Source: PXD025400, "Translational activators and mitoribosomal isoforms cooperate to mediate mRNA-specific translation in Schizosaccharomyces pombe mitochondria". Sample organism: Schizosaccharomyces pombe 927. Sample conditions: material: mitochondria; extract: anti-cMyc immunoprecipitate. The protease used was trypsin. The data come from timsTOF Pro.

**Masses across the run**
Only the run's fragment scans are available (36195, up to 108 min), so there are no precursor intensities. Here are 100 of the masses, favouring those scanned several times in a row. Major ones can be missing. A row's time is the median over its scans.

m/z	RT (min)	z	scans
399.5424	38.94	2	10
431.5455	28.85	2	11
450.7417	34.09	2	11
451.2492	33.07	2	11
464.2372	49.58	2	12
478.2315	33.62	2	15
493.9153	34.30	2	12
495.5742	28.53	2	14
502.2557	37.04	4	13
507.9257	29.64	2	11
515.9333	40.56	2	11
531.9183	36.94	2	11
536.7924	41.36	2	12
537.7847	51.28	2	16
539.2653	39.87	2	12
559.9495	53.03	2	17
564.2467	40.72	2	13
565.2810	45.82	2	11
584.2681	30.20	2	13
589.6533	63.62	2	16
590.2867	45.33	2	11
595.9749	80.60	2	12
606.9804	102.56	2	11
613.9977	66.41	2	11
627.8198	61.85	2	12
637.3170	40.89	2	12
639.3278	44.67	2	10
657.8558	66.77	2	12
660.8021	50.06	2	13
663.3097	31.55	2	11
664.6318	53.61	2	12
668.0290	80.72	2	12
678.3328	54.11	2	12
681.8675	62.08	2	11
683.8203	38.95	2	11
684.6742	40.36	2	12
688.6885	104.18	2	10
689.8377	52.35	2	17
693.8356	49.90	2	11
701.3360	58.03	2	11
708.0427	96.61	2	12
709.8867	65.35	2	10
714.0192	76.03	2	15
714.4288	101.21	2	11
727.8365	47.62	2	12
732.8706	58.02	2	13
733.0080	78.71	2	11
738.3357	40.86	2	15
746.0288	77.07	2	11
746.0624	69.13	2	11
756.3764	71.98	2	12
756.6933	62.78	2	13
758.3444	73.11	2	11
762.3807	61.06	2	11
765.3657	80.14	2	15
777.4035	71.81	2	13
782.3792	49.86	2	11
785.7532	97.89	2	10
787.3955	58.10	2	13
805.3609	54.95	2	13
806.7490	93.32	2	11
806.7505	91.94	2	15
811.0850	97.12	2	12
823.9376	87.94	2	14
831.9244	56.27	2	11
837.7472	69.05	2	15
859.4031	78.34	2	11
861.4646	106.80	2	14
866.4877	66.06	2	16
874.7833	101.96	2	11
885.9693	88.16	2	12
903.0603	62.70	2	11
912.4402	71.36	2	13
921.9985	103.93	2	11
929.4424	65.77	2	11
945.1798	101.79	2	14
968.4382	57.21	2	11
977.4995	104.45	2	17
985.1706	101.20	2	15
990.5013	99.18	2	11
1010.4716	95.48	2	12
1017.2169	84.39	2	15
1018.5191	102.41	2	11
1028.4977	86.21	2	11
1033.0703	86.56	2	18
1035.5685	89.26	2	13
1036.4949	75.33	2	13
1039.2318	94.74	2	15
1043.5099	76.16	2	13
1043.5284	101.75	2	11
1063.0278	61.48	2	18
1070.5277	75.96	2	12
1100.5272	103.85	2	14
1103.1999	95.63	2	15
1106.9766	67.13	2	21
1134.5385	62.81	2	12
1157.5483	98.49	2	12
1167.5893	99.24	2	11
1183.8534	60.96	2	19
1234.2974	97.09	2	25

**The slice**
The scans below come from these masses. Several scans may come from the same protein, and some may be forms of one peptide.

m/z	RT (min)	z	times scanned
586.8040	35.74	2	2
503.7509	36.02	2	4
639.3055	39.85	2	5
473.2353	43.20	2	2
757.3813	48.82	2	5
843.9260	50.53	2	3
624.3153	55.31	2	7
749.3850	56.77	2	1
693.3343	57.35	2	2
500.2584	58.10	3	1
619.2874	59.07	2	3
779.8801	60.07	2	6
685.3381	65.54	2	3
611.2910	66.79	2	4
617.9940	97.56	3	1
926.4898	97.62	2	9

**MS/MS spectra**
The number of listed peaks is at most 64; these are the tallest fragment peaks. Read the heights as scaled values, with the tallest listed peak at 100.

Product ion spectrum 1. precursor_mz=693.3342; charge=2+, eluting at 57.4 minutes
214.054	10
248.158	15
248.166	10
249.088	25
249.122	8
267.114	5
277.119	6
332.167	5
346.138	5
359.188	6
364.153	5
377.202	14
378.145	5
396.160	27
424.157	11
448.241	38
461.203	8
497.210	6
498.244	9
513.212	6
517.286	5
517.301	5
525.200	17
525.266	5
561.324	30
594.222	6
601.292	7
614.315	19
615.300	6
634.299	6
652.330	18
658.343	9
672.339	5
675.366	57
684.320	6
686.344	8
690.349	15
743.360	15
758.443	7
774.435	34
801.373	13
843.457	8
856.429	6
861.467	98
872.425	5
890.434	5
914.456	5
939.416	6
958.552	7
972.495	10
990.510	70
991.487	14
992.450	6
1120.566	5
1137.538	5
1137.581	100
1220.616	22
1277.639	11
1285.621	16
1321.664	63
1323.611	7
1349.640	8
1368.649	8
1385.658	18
Peak labels:
* 248.158 = y2 +TK
* 377.202 = y3 +E
* 448.241 = y4 +A
* 561.324 = y5 +L
* 675.366 = y6 +N
* 774.435 = y7 +V
* 861.467 = y8 +S
* 990.510 = y9 +E
* 1137.581 = y10 +F
* 249.088 = b2 +TM(ox)
* 396.160 = b3 +F
* 525.200 = b4 +E
* 359.188 = y3-H2O
* 658.343 = y6-NH3
* 843.457 = y8-H2O
* 972.495 = y9-H2O
* 1220.616 = y11-CH4SO
* 634.299 = y11-NH3++
* 378.145 = b3-H2O
* 461.203 = b4-CH4SO
* 594.222 = b5-H2O
* 497.210 = a4
* 1385.658 = prec
* 249.122 = int FE-CO
* 277.119 = int FE
* 346.138 = int FES-H2O
* 364.153 = int FES
Suggested sequence: TM(ox)FESVNLAETK, 99%

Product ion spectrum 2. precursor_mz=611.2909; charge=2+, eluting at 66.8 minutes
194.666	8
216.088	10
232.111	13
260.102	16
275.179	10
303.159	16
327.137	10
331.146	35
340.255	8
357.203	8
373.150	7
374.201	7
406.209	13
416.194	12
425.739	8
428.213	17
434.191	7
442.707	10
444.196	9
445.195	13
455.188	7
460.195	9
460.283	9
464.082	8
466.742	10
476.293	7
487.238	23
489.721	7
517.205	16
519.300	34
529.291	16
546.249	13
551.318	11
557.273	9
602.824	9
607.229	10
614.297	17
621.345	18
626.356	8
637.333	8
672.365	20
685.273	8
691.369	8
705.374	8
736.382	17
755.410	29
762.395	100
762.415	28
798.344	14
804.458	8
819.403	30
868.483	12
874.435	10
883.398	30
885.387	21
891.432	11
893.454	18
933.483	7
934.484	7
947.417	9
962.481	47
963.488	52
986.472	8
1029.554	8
Peak labels:
* 406.209 = y4
* 519.300 = y5 +L
* 705.374 = y6 +W
* 762.395 = y7 +G
* 891.432 = y8 +E
* 962.481 = y9 +A
* 260.102 = b2 +C(cam)V
* 331.146 = b3 +A
* 460.195 = b4 +E
* 517.205 = b5 +G
* 947.417 = b8 +WLM
* 685.273 = b6-H2O
* 232.111 = a2
* 373.150 = int EGW
* 963.488 = y9 13C
Suggested sequence: C(cam)VAEGWLMGAK, 99%

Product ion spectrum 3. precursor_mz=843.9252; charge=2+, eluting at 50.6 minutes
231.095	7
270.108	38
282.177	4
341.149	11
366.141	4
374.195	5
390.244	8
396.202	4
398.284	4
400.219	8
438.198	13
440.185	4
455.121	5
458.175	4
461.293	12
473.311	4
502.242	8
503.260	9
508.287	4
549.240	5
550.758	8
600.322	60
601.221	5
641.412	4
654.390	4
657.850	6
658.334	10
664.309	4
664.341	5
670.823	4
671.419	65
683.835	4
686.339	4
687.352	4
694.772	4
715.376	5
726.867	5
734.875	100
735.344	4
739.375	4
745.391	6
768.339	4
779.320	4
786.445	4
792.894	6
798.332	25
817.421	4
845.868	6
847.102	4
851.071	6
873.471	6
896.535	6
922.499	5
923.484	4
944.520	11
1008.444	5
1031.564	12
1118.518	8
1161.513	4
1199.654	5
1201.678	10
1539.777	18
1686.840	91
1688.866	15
Peak labels:
* 390.244 = y3 +SRK
* 671.419 = y6 +PIA
* 786.445 = y7 +D
* 873.471 = y8 +S
* 944.520 = y9 +A
* 1031.564 = y10 +S
* 1199.654 = y12 +PA
* 600.322 = y12++
* 686.339 = y14++ +GD
* 734.875 = y15++ +P
* 1539.777 = y16 +A
* 654.390 = y6-NH3
* 1686.840 = prec
* 270.108 = int PGD
* 438.198 = int PGDPA
Suggested sequence: FAPGDPASASDPIASRK, 99%

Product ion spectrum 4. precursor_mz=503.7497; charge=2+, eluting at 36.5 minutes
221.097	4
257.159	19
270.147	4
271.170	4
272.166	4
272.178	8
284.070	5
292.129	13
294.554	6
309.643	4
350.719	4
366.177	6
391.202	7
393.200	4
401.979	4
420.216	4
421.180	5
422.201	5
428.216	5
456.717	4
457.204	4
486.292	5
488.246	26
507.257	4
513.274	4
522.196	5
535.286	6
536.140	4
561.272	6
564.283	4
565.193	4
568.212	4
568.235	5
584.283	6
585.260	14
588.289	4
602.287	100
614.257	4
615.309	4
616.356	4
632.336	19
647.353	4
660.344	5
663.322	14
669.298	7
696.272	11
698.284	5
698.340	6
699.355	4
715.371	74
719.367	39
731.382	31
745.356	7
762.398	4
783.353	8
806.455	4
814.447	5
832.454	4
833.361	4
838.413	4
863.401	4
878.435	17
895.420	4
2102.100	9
Peak labels:
* 488.246 = y4
* 602.287 = y5 +N
* 715.371 = y6 +L
* 878.435 = y7 +Y
* 292.129 = b3 +GAY
* 584.283 = y5-H2O
* 585.260 = y5-NH3
* 698.340 = y6-NH3
Suggested sequence: GAYLNSEPR, 99%

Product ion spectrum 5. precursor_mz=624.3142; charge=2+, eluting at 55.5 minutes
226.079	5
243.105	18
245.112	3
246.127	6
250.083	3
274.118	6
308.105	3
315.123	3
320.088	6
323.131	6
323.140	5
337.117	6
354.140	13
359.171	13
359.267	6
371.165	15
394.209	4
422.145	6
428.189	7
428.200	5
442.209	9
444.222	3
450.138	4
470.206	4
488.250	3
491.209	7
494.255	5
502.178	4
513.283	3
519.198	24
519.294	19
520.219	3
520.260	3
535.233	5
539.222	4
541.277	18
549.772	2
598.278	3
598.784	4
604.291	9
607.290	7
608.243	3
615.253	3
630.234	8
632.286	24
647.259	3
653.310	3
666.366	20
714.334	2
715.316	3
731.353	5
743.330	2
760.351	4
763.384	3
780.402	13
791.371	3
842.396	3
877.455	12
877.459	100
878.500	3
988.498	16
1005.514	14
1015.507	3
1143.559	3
Peak labels:
* 359.267 = y3 +IVK
* 519.294 = y4 +C(cam)
* 666.366 = y5 +F
* 780.402 = y6 +N
* 877.459 = y7 +P
* 1005.514 = y8 +Q
* 243.105 = b2 +NQ
* 371.165 = b3 +Q
* 763.384 = y6-NH3
* 988.498 = y8-NH3
* 226.079 = b2-NH3
* 354.140 = b3-NH3
* 308.105 = int FC(cam)
* 359.171 = int PNF
* 422.145 = int NFC(cam)
* 519.198 = int PNFC(cam)
* 520.260 = int FC(cam)IV
* 535.233 = int NFC(cam)I
* 632.286 = int PNFC(cam)I
* 731.353 = int PNFC(cam)IV
Suggested sequence: NQQPNFC(cam)IVK, 99%

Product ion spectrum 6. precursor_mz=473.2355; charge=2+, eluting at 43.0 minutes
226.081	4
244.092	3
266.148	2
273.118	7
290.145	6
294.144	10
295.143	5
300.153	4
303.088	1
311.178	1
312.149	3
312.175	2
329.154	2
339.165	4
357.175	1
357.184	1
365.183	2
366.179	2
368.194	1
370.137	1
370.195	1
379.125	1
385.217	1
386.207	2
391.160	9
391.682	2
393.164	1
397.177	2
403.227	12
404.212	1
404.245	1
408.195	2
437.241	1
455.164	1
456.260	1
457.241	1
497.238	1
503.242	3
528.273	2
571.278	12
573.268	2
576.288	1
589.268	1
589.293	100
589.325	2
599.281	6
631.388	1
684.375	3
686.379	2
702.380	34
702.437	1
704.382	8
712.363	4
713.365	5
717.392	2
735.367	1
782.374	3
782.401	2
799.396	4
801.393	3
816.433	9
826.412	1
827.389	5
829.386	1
Peak labels:
* 290.145 = y2 +DR
* 403.227 = y3 +L
* 589.293 = y5 +DA
* 702.380 = y6 +I
* 816.433 = y7 +N
* 244.092 = b2 +EN
* 357.175 = b3 +I
* 273.118 = y2-NH3
* 385.217 = y3-H2O
* 386.207 = y3-NH3
* 456.260 = y4-H2O
* 457.241 = y4-NH3
* 571.278 = y5-H2O
* 684.375 = y6-H2O
* 799.396 = y7-NH3
* 226.081 = b2-H2O
* 339.165 = b3-H2O
* 300.153 = int IDA
Suggested sequence: ENIDALDR, 99%

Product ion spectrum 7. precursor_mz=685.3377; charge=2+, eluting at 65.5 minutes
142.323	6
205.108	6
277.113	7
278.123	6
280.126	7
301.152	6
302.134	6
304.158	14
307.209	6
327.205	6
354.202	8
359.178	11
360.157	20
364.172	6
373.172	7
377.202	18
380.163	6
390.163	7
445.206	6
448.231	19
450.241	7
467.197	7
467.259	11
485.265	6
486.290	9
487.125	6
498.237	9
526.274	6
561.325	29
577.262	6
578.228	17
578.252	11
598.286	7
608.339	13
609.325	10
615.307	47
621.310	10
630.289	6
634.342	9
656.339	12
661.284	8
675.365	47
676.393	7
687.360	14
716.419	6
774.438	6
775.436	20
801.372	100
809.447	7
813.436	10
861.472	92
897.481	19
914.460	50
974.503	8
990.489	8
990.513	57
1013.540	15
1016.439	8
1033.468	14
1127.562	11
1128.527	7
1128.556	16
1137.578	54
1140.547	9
Compared with scan 1, the neutral mass is about 15.99 Da lighter. Recurring here: that scan's y3, y5, y6, y7, y8, y9 and y10. Shifted by that mass: that scan's b3 to 380.163.
Peak labels:
* 377.202 = y3 +ETK
* 561.325 = y5 +LA
* 675.365 = y6 +N
* 774.438 = y7 +V
* 861.472 = y8 +S
* 990.513 = y9 +E
* 1137.578 = y10 +F
* 380.163 = b3 +TMF
* 578.228 = b5-H2O
* 301.152 = int SVN
* 302.134 = int AET
* 327.205 = int VNL
Suggested sequence: TMFESVNLAETK, 99%

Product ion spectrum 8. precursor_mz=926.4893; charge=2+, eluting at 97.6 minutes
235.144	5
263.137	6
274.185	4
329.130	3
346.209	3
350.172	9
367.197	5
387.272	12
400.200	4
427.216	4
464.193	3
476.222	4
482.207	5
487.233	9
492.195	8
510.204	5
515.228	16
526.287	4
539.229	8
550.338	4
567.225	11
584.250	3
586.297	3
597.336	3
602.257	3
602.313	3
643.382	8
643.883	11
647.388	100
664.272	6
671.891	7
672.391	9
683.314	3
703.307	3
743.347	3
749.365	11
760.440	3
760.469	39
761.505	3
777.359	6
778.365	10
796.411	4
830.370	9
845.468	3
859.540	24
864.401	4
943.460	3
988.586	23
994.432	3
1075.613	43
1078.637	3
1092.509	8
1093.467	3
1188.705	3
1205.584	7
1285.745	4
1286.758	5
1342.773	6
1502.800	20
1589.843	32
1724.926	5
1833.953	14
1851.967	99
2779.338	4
Peak labels:
* 274.185 = y2 +VR
* 387.272 = y3 +L
* 550.338 = y4 +Y
* 647.388 = y5 +P
* 760.469 = y6 +L
* 859.540 = y7 +V
* 988.586 = y8 +E
* 1075.613 = y9 +S
* 1188.705 = y10 +I
* 1285.745 = y11 +P
* 643.382 = y11++
* 1342.773 = y12 +G
* 671.891 = y12++
* 1502.800 = y13 +C(cam)
* 1589.843 = y14 +S
* 263.137 = b2 +YV
* 350.172 = b3 +S
* 510.204 = b4 +C(cam)
* 567.225 = b5 +G
* 664.272 = b6 +P
* 777.359 = b7 +I
* 864.401 = b8 +S
* 1092.509 = b10 +EV
* 1205.584 = b11 +L
* 492.195 = b4-H2O
* 235.144 = a2
* 482.207 = a4
* 539.229 = a5
* 749.365 = a7
* 1851.967 = prec
* 427.216 = int PISE
* 526.287 = int PISEV
* 643.883 = y11++ 13C
* 672.391 = y12++ 13C
* 1286.758 = y11 13C
Suggested sequence: YVSC(cam)GPISEVLPYLVR, 99%

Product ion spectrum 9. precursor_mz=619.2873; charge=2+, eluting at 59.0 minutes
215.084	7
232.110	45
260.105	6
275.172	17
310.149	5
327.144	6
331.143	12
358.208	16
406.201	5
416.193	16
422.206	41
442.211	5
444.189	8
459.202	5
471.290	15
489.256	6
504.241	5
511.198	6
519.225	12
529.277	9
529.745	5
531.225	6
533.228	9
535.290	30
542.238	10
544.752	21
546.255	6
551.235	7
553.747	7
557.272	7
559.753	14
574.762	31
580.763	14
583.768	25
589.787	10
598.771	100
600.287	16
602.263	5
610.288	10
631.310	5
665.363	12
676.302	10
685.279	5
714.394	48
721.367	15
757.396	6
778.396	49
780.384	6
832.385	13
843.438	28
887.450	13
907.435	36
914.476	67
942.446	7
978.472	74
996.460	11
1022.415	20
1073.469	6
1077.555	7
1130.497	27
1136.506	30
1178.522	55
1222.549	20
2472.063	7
Relative to scan 2, the neutral mass is about 15.99 Da heavier. Recurring here: that scan's b2 and b3. Shifted by that mass: scan 2's y4 to 422.206, y5 to 535.290, y6 to 721.367, y7 to 778.396, y8 to 907.435.
Peak labels:
* 275.172 = y3 +GAK
* 422.206 = y4 +M(ox)
* 535.290 = y5 +L
* 721.367 = y6 +W
* 778.396 = y7 +G
* 907.435 = y8 +E
* 978.472 = y9 +A
* 260.105 = b2 +C(cam)V
* 331.143 = b3 +A
* 358.208 = y4-CH4SO
* 471.290 = y5-CH4SO
* 714.394 = y7-CH4SO
* 843.438 = y8-CH4SO
* 914.476 = y9-CH4SO
* 685.279 = b6-H2O
* 232.110 = a2
* 610.288 = prec-H2O++
* 444.189 = int AEGW
Suggested sequence: C(cam)VAEGWLM(ox)GAK, 99%

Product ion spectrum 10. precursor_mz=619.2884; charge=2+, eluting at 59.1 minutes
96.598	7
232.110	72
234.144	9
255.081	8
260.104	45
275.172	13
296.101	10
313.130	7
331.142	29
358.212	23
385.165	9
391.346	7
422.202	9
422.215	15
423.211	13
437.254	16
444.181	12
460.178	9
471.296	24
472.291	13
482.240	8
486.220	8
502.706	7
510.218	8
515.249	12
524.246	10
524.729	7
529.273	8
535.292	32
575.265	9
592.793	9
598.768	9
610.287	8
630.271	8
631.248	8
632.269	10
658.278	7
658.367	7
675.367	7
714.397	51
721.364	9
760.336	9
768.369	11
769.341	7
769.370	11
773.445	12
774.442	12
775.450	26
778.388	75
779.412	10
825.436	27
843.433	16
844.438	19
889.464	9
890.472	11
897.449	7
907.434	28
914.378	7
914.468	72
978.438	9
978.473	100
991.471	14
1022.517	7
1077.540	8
The same precursor as scan 9 and at about the same time. Shared peaks include scan 9's b3, y3, y4, y5, y6, y7, y8 and y9.
Peak labels:
* 275.172 = y3 +GAK
* 422.202 = y4 +M(ox)
* 535.292 = y5 +L
* 721.364 = y6 +W
* 778.388 = y7 +G
* 907.434 = y8 +E
* 978.473 = y9 +A
* 1077.540 = y10 +V
* 260.104 = b2 +C(cam)V
* 331.142 = b3 +A
* 460.178 = b4 +E
* 843.433 = y8-CH4SO
* 914.468 = y9-CH4SO
* 313.130 = b3-H2O
* 232.110 = a2
* 610.287 = prec-H2O++
Suggested sequence: C(cam)VAEGWLM(ox)GAK, 99%

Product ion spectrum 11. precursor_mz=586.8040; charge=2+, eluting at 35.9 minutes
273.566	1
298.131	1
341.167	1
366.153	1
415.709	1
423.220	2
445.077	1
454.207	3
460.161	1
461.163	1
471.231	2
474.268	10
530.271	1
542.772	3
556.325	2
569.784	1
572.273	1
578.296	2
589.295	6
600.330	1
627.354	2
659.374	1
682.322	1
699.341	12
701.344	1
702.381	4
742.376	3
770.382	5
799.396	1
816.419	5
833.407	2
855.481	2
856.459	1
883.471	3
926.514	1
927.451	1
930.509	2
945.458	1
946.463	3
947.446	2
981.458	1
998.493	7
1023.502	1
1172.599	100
Against scan 6, this peptide measures about 227.14 Da heavier. Shared peaks include scan 6's y5, y6 and y7. Shifted by that mass: scan 6's b2 to 471.231 (b4 here).
Peak labels:
* 474.268 = y4
* 589.295 = y5 +D
* 702.381 = y6 +I
* 816.419 = y7 +N
* 945.458 = y8 +E
* 471.231 = b4
* 699.341 = b6 +ID
* 770.382 = b7 +A
* 883.471 = b8 +L
* 998.493 = b9 +D
* 572.273 = y5-NH3
* 799.396 = y7-NH3
* 927.451 = y8-H2O
* 542.772 = y9-NH3++
* 454.207 = b4-NH3
* 682.322 = b6-NH3
* 341.167 = b6-H2O++
* 981.458 = b9-NH3
* 578.296 = prec-NH3++
* 1172.599 = prec
Suggested sequence: ARENIDALDR, 99%

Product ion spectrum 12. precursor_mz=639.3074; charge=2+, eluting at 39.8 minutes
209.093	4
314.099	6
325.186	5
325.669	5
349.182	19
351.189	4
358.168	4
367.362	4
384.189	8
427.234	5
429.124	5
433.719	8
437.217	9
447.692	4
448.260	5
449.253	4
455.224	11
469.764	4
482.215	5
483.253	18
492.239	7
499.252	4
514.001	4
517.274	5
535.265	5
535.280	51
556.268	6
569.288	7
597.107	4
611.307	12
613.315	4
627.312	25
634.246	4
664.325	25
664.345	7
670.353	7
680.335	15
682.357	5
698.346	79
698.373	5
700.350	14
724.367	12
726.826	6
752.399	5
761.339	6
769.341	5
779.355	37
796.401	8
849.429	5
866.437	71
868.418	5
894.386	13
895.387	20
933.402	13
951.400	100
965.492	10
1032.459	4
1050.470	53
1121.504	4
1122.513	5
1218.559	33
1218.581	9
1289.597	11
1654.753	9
Peak labels: no ion series assigned
Suggested sequence: none found

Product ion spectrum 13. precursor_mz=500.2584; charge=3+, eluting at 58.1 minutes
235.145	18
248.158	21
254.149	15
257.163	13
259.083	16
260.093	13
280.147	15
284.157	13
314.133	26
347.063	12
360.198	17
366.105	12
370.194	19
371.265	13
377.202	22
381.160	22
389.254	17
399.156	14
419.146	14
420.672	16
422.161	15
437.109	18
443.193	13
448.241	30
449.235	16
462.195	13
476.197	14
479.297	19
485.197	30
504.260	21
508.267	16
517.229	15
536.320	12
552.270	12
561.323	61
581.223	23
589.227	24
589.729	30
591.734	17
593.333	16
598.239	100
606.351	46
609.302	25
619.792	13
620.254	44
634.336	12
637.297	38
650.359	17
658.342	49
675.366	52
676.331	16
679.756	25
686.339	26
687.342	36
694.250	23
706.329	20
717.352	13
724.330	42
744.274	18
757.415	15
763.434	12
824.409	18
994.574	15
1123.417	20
Peak labels:
* 248.158 = y2 +TK
* 377.202 = y3 +E
* 448.241 = y4 +A
* 561.323 = y5 +L
* 675.366 = y6 +N
* 637.297 = b5
* 724.330 = b6 +S
* 676.331 = b12++
* 658.342 = y6-NH3
* 757.415 = y7-NH3
* 706.329 = b6-H2O
* 609.302 = a5
Suggested sequence: KTMFESVNLAETK selected as M+1, 99%

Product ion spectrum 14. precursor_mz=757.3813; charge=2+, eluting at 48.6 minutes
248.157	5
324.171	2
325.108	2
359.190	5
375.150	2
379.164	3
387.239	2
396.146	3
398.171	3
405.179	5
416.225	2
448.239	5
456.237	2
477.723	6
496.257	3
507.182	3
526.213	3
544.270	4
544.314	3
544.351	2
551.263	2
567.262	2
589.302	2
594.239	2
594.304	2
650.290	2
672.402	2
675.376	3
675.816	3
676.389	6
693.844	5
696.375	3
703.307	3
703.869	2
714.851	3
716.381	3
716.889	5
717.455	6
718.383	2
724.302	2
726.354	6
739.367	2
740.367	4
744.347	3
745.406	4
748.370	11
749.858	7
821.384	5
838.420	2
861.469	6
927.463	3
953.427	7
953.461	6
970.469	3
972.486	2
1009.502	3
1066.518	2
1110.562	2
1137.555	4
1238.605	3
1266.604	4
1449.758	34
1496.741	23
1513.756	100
Relative to scan 1, this peptide measures about 128.09 Da heavier. The peaks in common include scan 1's y2, y4, y6 and y8.
Peak labels:
* 248.157 = y2 +TK
* 448.239 = y4 +AE
* 675.376 = y6 +NL
* 861.469 = y8 +SV
* 953.427 = b8
* 1066.518 = b9 +L
* 1137.555 = b10 +A
* 1266.604 = b11 +E
* 359.190 = y3-H2O
* 972.486 = y9-H2O
* 821.384 = b7-H2O
* 675.816 = b12-NH3++
* 1238.605 = a11
* 748.370 = prec-H2O++
* 1513.756 = prec
Suggested sequence: KTM(ox)FESVNLAETK, 99%

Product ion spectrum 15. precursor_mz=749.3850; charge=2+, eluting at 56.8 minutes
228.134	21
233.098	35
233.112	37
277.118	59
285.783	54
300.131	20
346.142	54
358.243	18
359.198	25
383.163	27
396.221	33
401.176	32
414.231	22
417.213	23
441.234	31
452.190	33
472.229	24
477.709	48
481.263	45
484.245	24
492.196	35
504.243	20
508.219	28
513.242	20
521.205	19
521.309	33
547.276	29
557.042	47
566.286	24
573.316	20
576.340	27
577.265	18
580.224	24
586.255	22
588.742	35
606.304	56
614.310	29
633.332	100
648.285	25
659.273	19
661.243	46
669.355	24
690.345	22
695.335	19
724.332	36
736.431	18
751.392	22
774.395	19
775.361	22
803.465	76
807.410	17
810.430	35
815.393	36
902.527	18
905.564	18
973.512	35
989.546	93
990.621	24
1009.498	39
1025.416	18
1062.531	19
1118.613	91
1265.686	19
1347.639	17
Relative to scan 7, the neutral mass is about 128.09 Da heavier. Moved by the same mass: that scan's y6 to 803.465 (y7 here), y7 to 902.527 (y8 here), y8 to 989.546 (y9 here), y9 to 1118.613 (y10 here), y10 to 1265.686 (y11 here).
Peak labels:
* 576.340 = y5
* 803.465 = y7 +NL
* 902.527 = y8 +V
* 989.546 = y9 +S
* 1118.613 = y10 +E
* 1265.686 = y11 +F
* 633.332 = y11++
* 233.098 = b2 +TM
* 358.243 = y3-H2O
* 690.345 = y12-NH3++
Suggested sequence: TMFESVNLAETKK, 99%

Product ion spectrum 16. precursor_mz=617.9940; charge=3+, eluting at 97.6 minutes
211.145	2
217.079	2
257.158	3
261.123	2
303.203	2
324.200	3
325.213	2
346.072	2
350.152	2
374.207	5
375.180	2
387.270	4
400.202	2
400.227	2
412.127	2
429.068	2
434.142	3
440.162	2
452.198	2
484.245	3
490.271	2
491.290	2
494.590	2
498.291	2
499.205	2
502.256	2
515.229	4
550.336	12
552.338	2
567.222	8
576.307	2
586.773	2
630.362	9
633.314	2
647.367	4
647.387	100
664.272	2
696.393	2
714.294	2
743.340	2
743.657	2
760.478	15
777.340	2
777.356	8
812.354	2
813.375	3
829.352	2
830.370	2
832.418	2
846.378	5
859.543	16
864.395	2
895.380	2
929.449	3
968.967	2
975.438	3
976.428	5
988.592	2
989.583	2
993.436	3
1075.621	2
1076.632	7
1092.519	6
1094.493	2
Same neutral mass as scan 8, at another charge and at about the same time. Recurring here: that scan's b10, y3, y4, y5, y6, y7, y8 and y9.
Peak labels:
* 387.270 = y3 +LVR
* 550.336 = y4 +Y
* 647.387 = y5 +P
* 324.200 = y5++
* 760.478 = y6 +L
* 859.543 = y7 +V
* 988.592 = y8 +E
* 1075.621 = y9 +S
* 567.222 = b5
* 664.272 = b6 +P
* 777.356 = b7 +I
* 864.395 = b8 +S
* 993.436 = b9 +E
* 1092.519 = b10 +V
* 257.158 = y2-NH3
* 630.362 = y5-NH3
* 846.378 = b8-H2O
* 975.438 = b9-H2O
* 211.145 = int PI
* 261.123 = int PY
* 374.207 = int LPY
Suggested sequence: YVSC(cam)GPISEVLPYLVR, 99%

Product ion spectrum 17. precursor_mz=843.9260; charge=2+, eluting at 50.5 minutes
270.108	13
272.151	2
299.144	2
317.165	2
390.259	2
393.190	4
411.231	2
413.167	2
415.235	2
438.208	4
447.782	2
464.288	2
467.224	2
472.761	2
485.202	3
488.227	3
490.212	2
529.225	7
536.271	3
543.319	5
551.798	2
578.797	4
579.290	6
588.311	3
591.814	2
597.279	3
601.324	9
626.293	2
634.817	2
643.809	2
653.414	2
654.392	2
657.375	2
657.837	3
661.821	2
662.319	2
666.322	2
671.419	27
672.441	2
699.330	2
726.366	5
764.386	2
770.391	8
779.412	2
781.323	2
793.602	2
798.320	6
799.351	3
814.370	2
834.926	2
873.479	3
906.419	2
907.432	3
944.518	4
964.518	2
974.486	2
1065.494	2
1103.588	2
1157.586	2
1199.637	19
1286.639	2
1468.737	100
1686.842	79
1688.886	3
The same precursor as scan 3 and at about the same time. Recurring here: scan 3's y6, y8, y9 and y12.
Peak labels:
* 671.419 = y6
* 873.479 = y8 +SD
* 944.518 = y9 +A
* 472.761 = y9++
* 551.798 = y11++ +AS
* 1199.637 = y12 +P
* 657.837 = y13++ +D
* 1468.737 = y15 +PG
* 770.391 = y16++ +A
* 814.370 = b9
* 653.414 = y6-H2O
* 654.392 = y6-NH3
* 591.814 = y12-NH3++
* 726.366 = y15-NH3++
* 834.926 = prec-H2O++
* 1686.842 = prec
* 270.108 = int PGD
* 529.225 = int PASASD
Suggested sequence: FAPGDPASASDPIASRK, 99%

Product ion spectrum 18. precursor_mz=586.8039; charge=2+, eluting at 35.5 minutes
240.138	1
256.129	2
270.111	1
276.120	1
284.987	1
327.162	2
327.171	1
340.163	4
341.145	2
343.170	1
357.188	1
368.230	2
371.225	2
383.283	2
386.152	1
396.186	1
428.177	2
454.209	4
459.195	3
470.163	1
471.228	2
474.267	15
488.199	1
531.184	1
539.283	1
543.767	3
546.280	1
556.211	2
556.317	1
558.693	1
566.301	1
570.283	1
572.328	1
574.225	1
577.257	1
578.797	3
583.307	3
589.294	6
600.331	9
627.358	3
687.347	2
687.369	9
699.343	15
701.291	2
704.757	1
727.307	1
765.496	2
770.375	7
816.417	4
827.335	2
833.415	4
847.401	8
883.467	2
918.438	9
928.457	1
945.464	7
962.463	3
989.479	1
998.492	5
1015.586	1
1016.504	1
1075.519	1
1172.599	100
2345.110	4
Same precursor as scan 11 and at about the same time. Recurring here: that scan's b6, b7, b8, b9, y4, y5, y7 and y8.
Peak labels:
* 474.267 = y4
* 589.294 = y5 +D
* 816.417 = y7 +NI
* 945.464 = y8 +E
* 357.188 = b3 +ARE
* 471.228 = b4 +N
* 699.343 = b6 +ID
* 770.375 = b7 +A
* 883.467 = b8 +L
* 998.492 = b9 +D
* 340.163 = b3-NH3
* 454.209 = b4-NH3
* 566.301 = b5-H2O
* 1172.599 = prec
Suggested sequence: ARENIDALDR, 99%
Probably co-isolated: SPAAC(cam)SPDQLK (2+), giving b3 256.129, b6 574.225, y5 600.331, y6 687.369, y7 847.401, y8 918.438, y9 989.479

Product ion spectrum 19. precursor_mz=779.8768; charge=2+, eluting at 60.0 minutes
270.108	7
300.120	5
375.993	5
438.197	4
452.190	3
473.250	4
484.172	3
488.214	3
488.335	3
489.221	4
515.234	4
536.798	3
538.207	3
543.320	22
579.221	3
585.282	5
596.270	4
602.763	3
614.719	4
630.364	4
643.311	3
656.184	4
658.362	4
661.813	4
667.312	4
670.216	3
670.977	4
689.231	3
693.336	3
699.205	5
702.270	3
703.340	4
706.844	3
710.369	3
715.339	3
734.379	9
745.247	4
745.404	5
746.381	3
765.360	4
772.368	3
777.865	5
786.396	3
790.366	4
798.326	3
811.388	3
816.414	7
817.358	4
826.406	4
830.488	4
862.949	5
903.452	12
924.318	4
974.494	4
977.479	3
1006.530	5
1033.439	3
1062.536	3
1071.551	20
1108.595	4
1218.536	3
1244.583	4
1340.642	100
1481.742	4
Against scan 3, the neutral mass is about 128.10 Da lighter. Moved by the same mass: scan 3's y6 to 543.320 (y5 here), y7 to 658.362 (y6 here), y9 to 816.414 (y8 here), y10 to 903.452 (y9 here), y12 to 1071.551 (y11 here).
Peak labels:
* 543.320 = y5
* 658.362 = y6 +D
* 816.414 = y8 +AS
* 903.452 = y9 +S
* 974.494 = y10 +A
* 1071.551 = y11 +P
* 1340.642 = y14 +PGD
* 488.214 = b5
* 585.282 = y12-NH3++
* 661.813 = y14-H2O++
* 270.108 = int PGD
* 300.120 = int SDP
* 438.197 = int PGDPA
Suggested sequence: FAPGDPASASDPIASR, 90%

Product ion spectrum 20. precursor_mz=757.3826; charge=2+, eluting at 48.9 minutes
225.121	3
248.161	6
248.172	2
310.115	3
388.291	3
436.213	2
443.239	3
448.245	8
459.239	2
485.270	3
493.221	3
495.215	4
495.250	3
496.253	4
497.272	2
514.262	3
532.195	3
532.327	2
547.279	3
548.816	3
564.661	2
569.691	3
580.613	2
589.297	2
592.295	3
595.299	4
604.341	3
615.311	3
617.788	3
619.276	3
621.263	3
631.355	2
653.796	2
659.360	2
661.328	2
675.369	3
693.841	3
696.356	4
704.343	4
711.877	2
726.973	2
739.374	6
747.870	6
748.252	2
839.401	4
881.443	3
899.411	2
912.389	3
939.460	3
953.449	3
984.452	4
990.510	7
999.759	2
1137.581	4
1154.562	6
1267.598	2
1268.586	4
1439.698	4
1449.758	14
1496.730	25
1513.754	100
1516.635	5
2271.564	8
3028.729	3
The same precursor as scan 14 and at about the same time. The peaks in common include that scan's y2, y4 and y6.
Peak labels:
* 248.161 = y2 +TK
* 448.245 = y4 +AE
* 675.369 = y6 +NL
* 990.510 = y9 +ESV
* 839.401 = b7
* 953.449 = b8 +N
* 1137.581 = b10 +LA
* 1267.598 = y11-NH3
* 589.297 = b5-CH4SO
Suggested sequence: KTM(ox)FESVNLAETK, 90%

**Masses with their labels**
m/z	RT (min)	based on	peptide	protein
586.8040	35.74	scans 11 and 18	ARENIDALDR	SPCC70.03c
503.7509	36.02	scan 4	GAYLNSEPR	SPCC70.03c
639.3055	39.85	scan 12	unknown	-
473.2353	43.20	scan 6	ENIDALDR	SPCC70.03c
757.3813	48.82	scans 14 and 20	KTM(ox)FESVNLAETK	SPCC70.03c
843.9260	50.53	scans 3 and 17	FAPGDPASASDPIASRK	SPCC70.03c
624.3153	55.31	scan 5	NQQPNFC(cam)IVK	SPCC70.03c
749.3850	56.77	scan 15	TMFESVNLAETKK	SPCC70.03c
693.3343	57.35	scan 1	TM(ox)FESVNLAETK	SPCC70.03c
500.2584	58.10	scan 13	KTMFESVNLAETK selected as M+1	SPCC70.03c
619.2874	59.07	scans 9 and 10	C(cam)VAEGWLM(ox)GAK	SPCC70.03c
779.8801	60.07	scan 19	FAPGDPASASDPIASR	SPCC70.03c
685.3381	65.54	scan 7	TMFESVNLAETK	SPCC70.03c
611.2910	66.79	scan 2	C(cam)VAEGWLMGAK	SPCC70.03c
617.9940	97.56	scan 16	YVSC(cam)GPISEVLPYLVR	SPCC70.03c
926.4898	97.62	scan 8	YVSC(cam)GPISEVLPYLVR	SPCC70.03c

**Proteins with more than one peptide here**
- Scans 1, 2, 3, 4, 5, 6, 7, 8, 9, 10, 11, 13, 14, 15, 16, 17, 18, 19 and 20: 11 peptides of Probable proline dehydrogenase, mitochondrial (SPCC70.03c, O74524). These scans cover residues 317-327, 331-339, 367-383, 396-409, 439-464 and 466-475 of its 492 residues.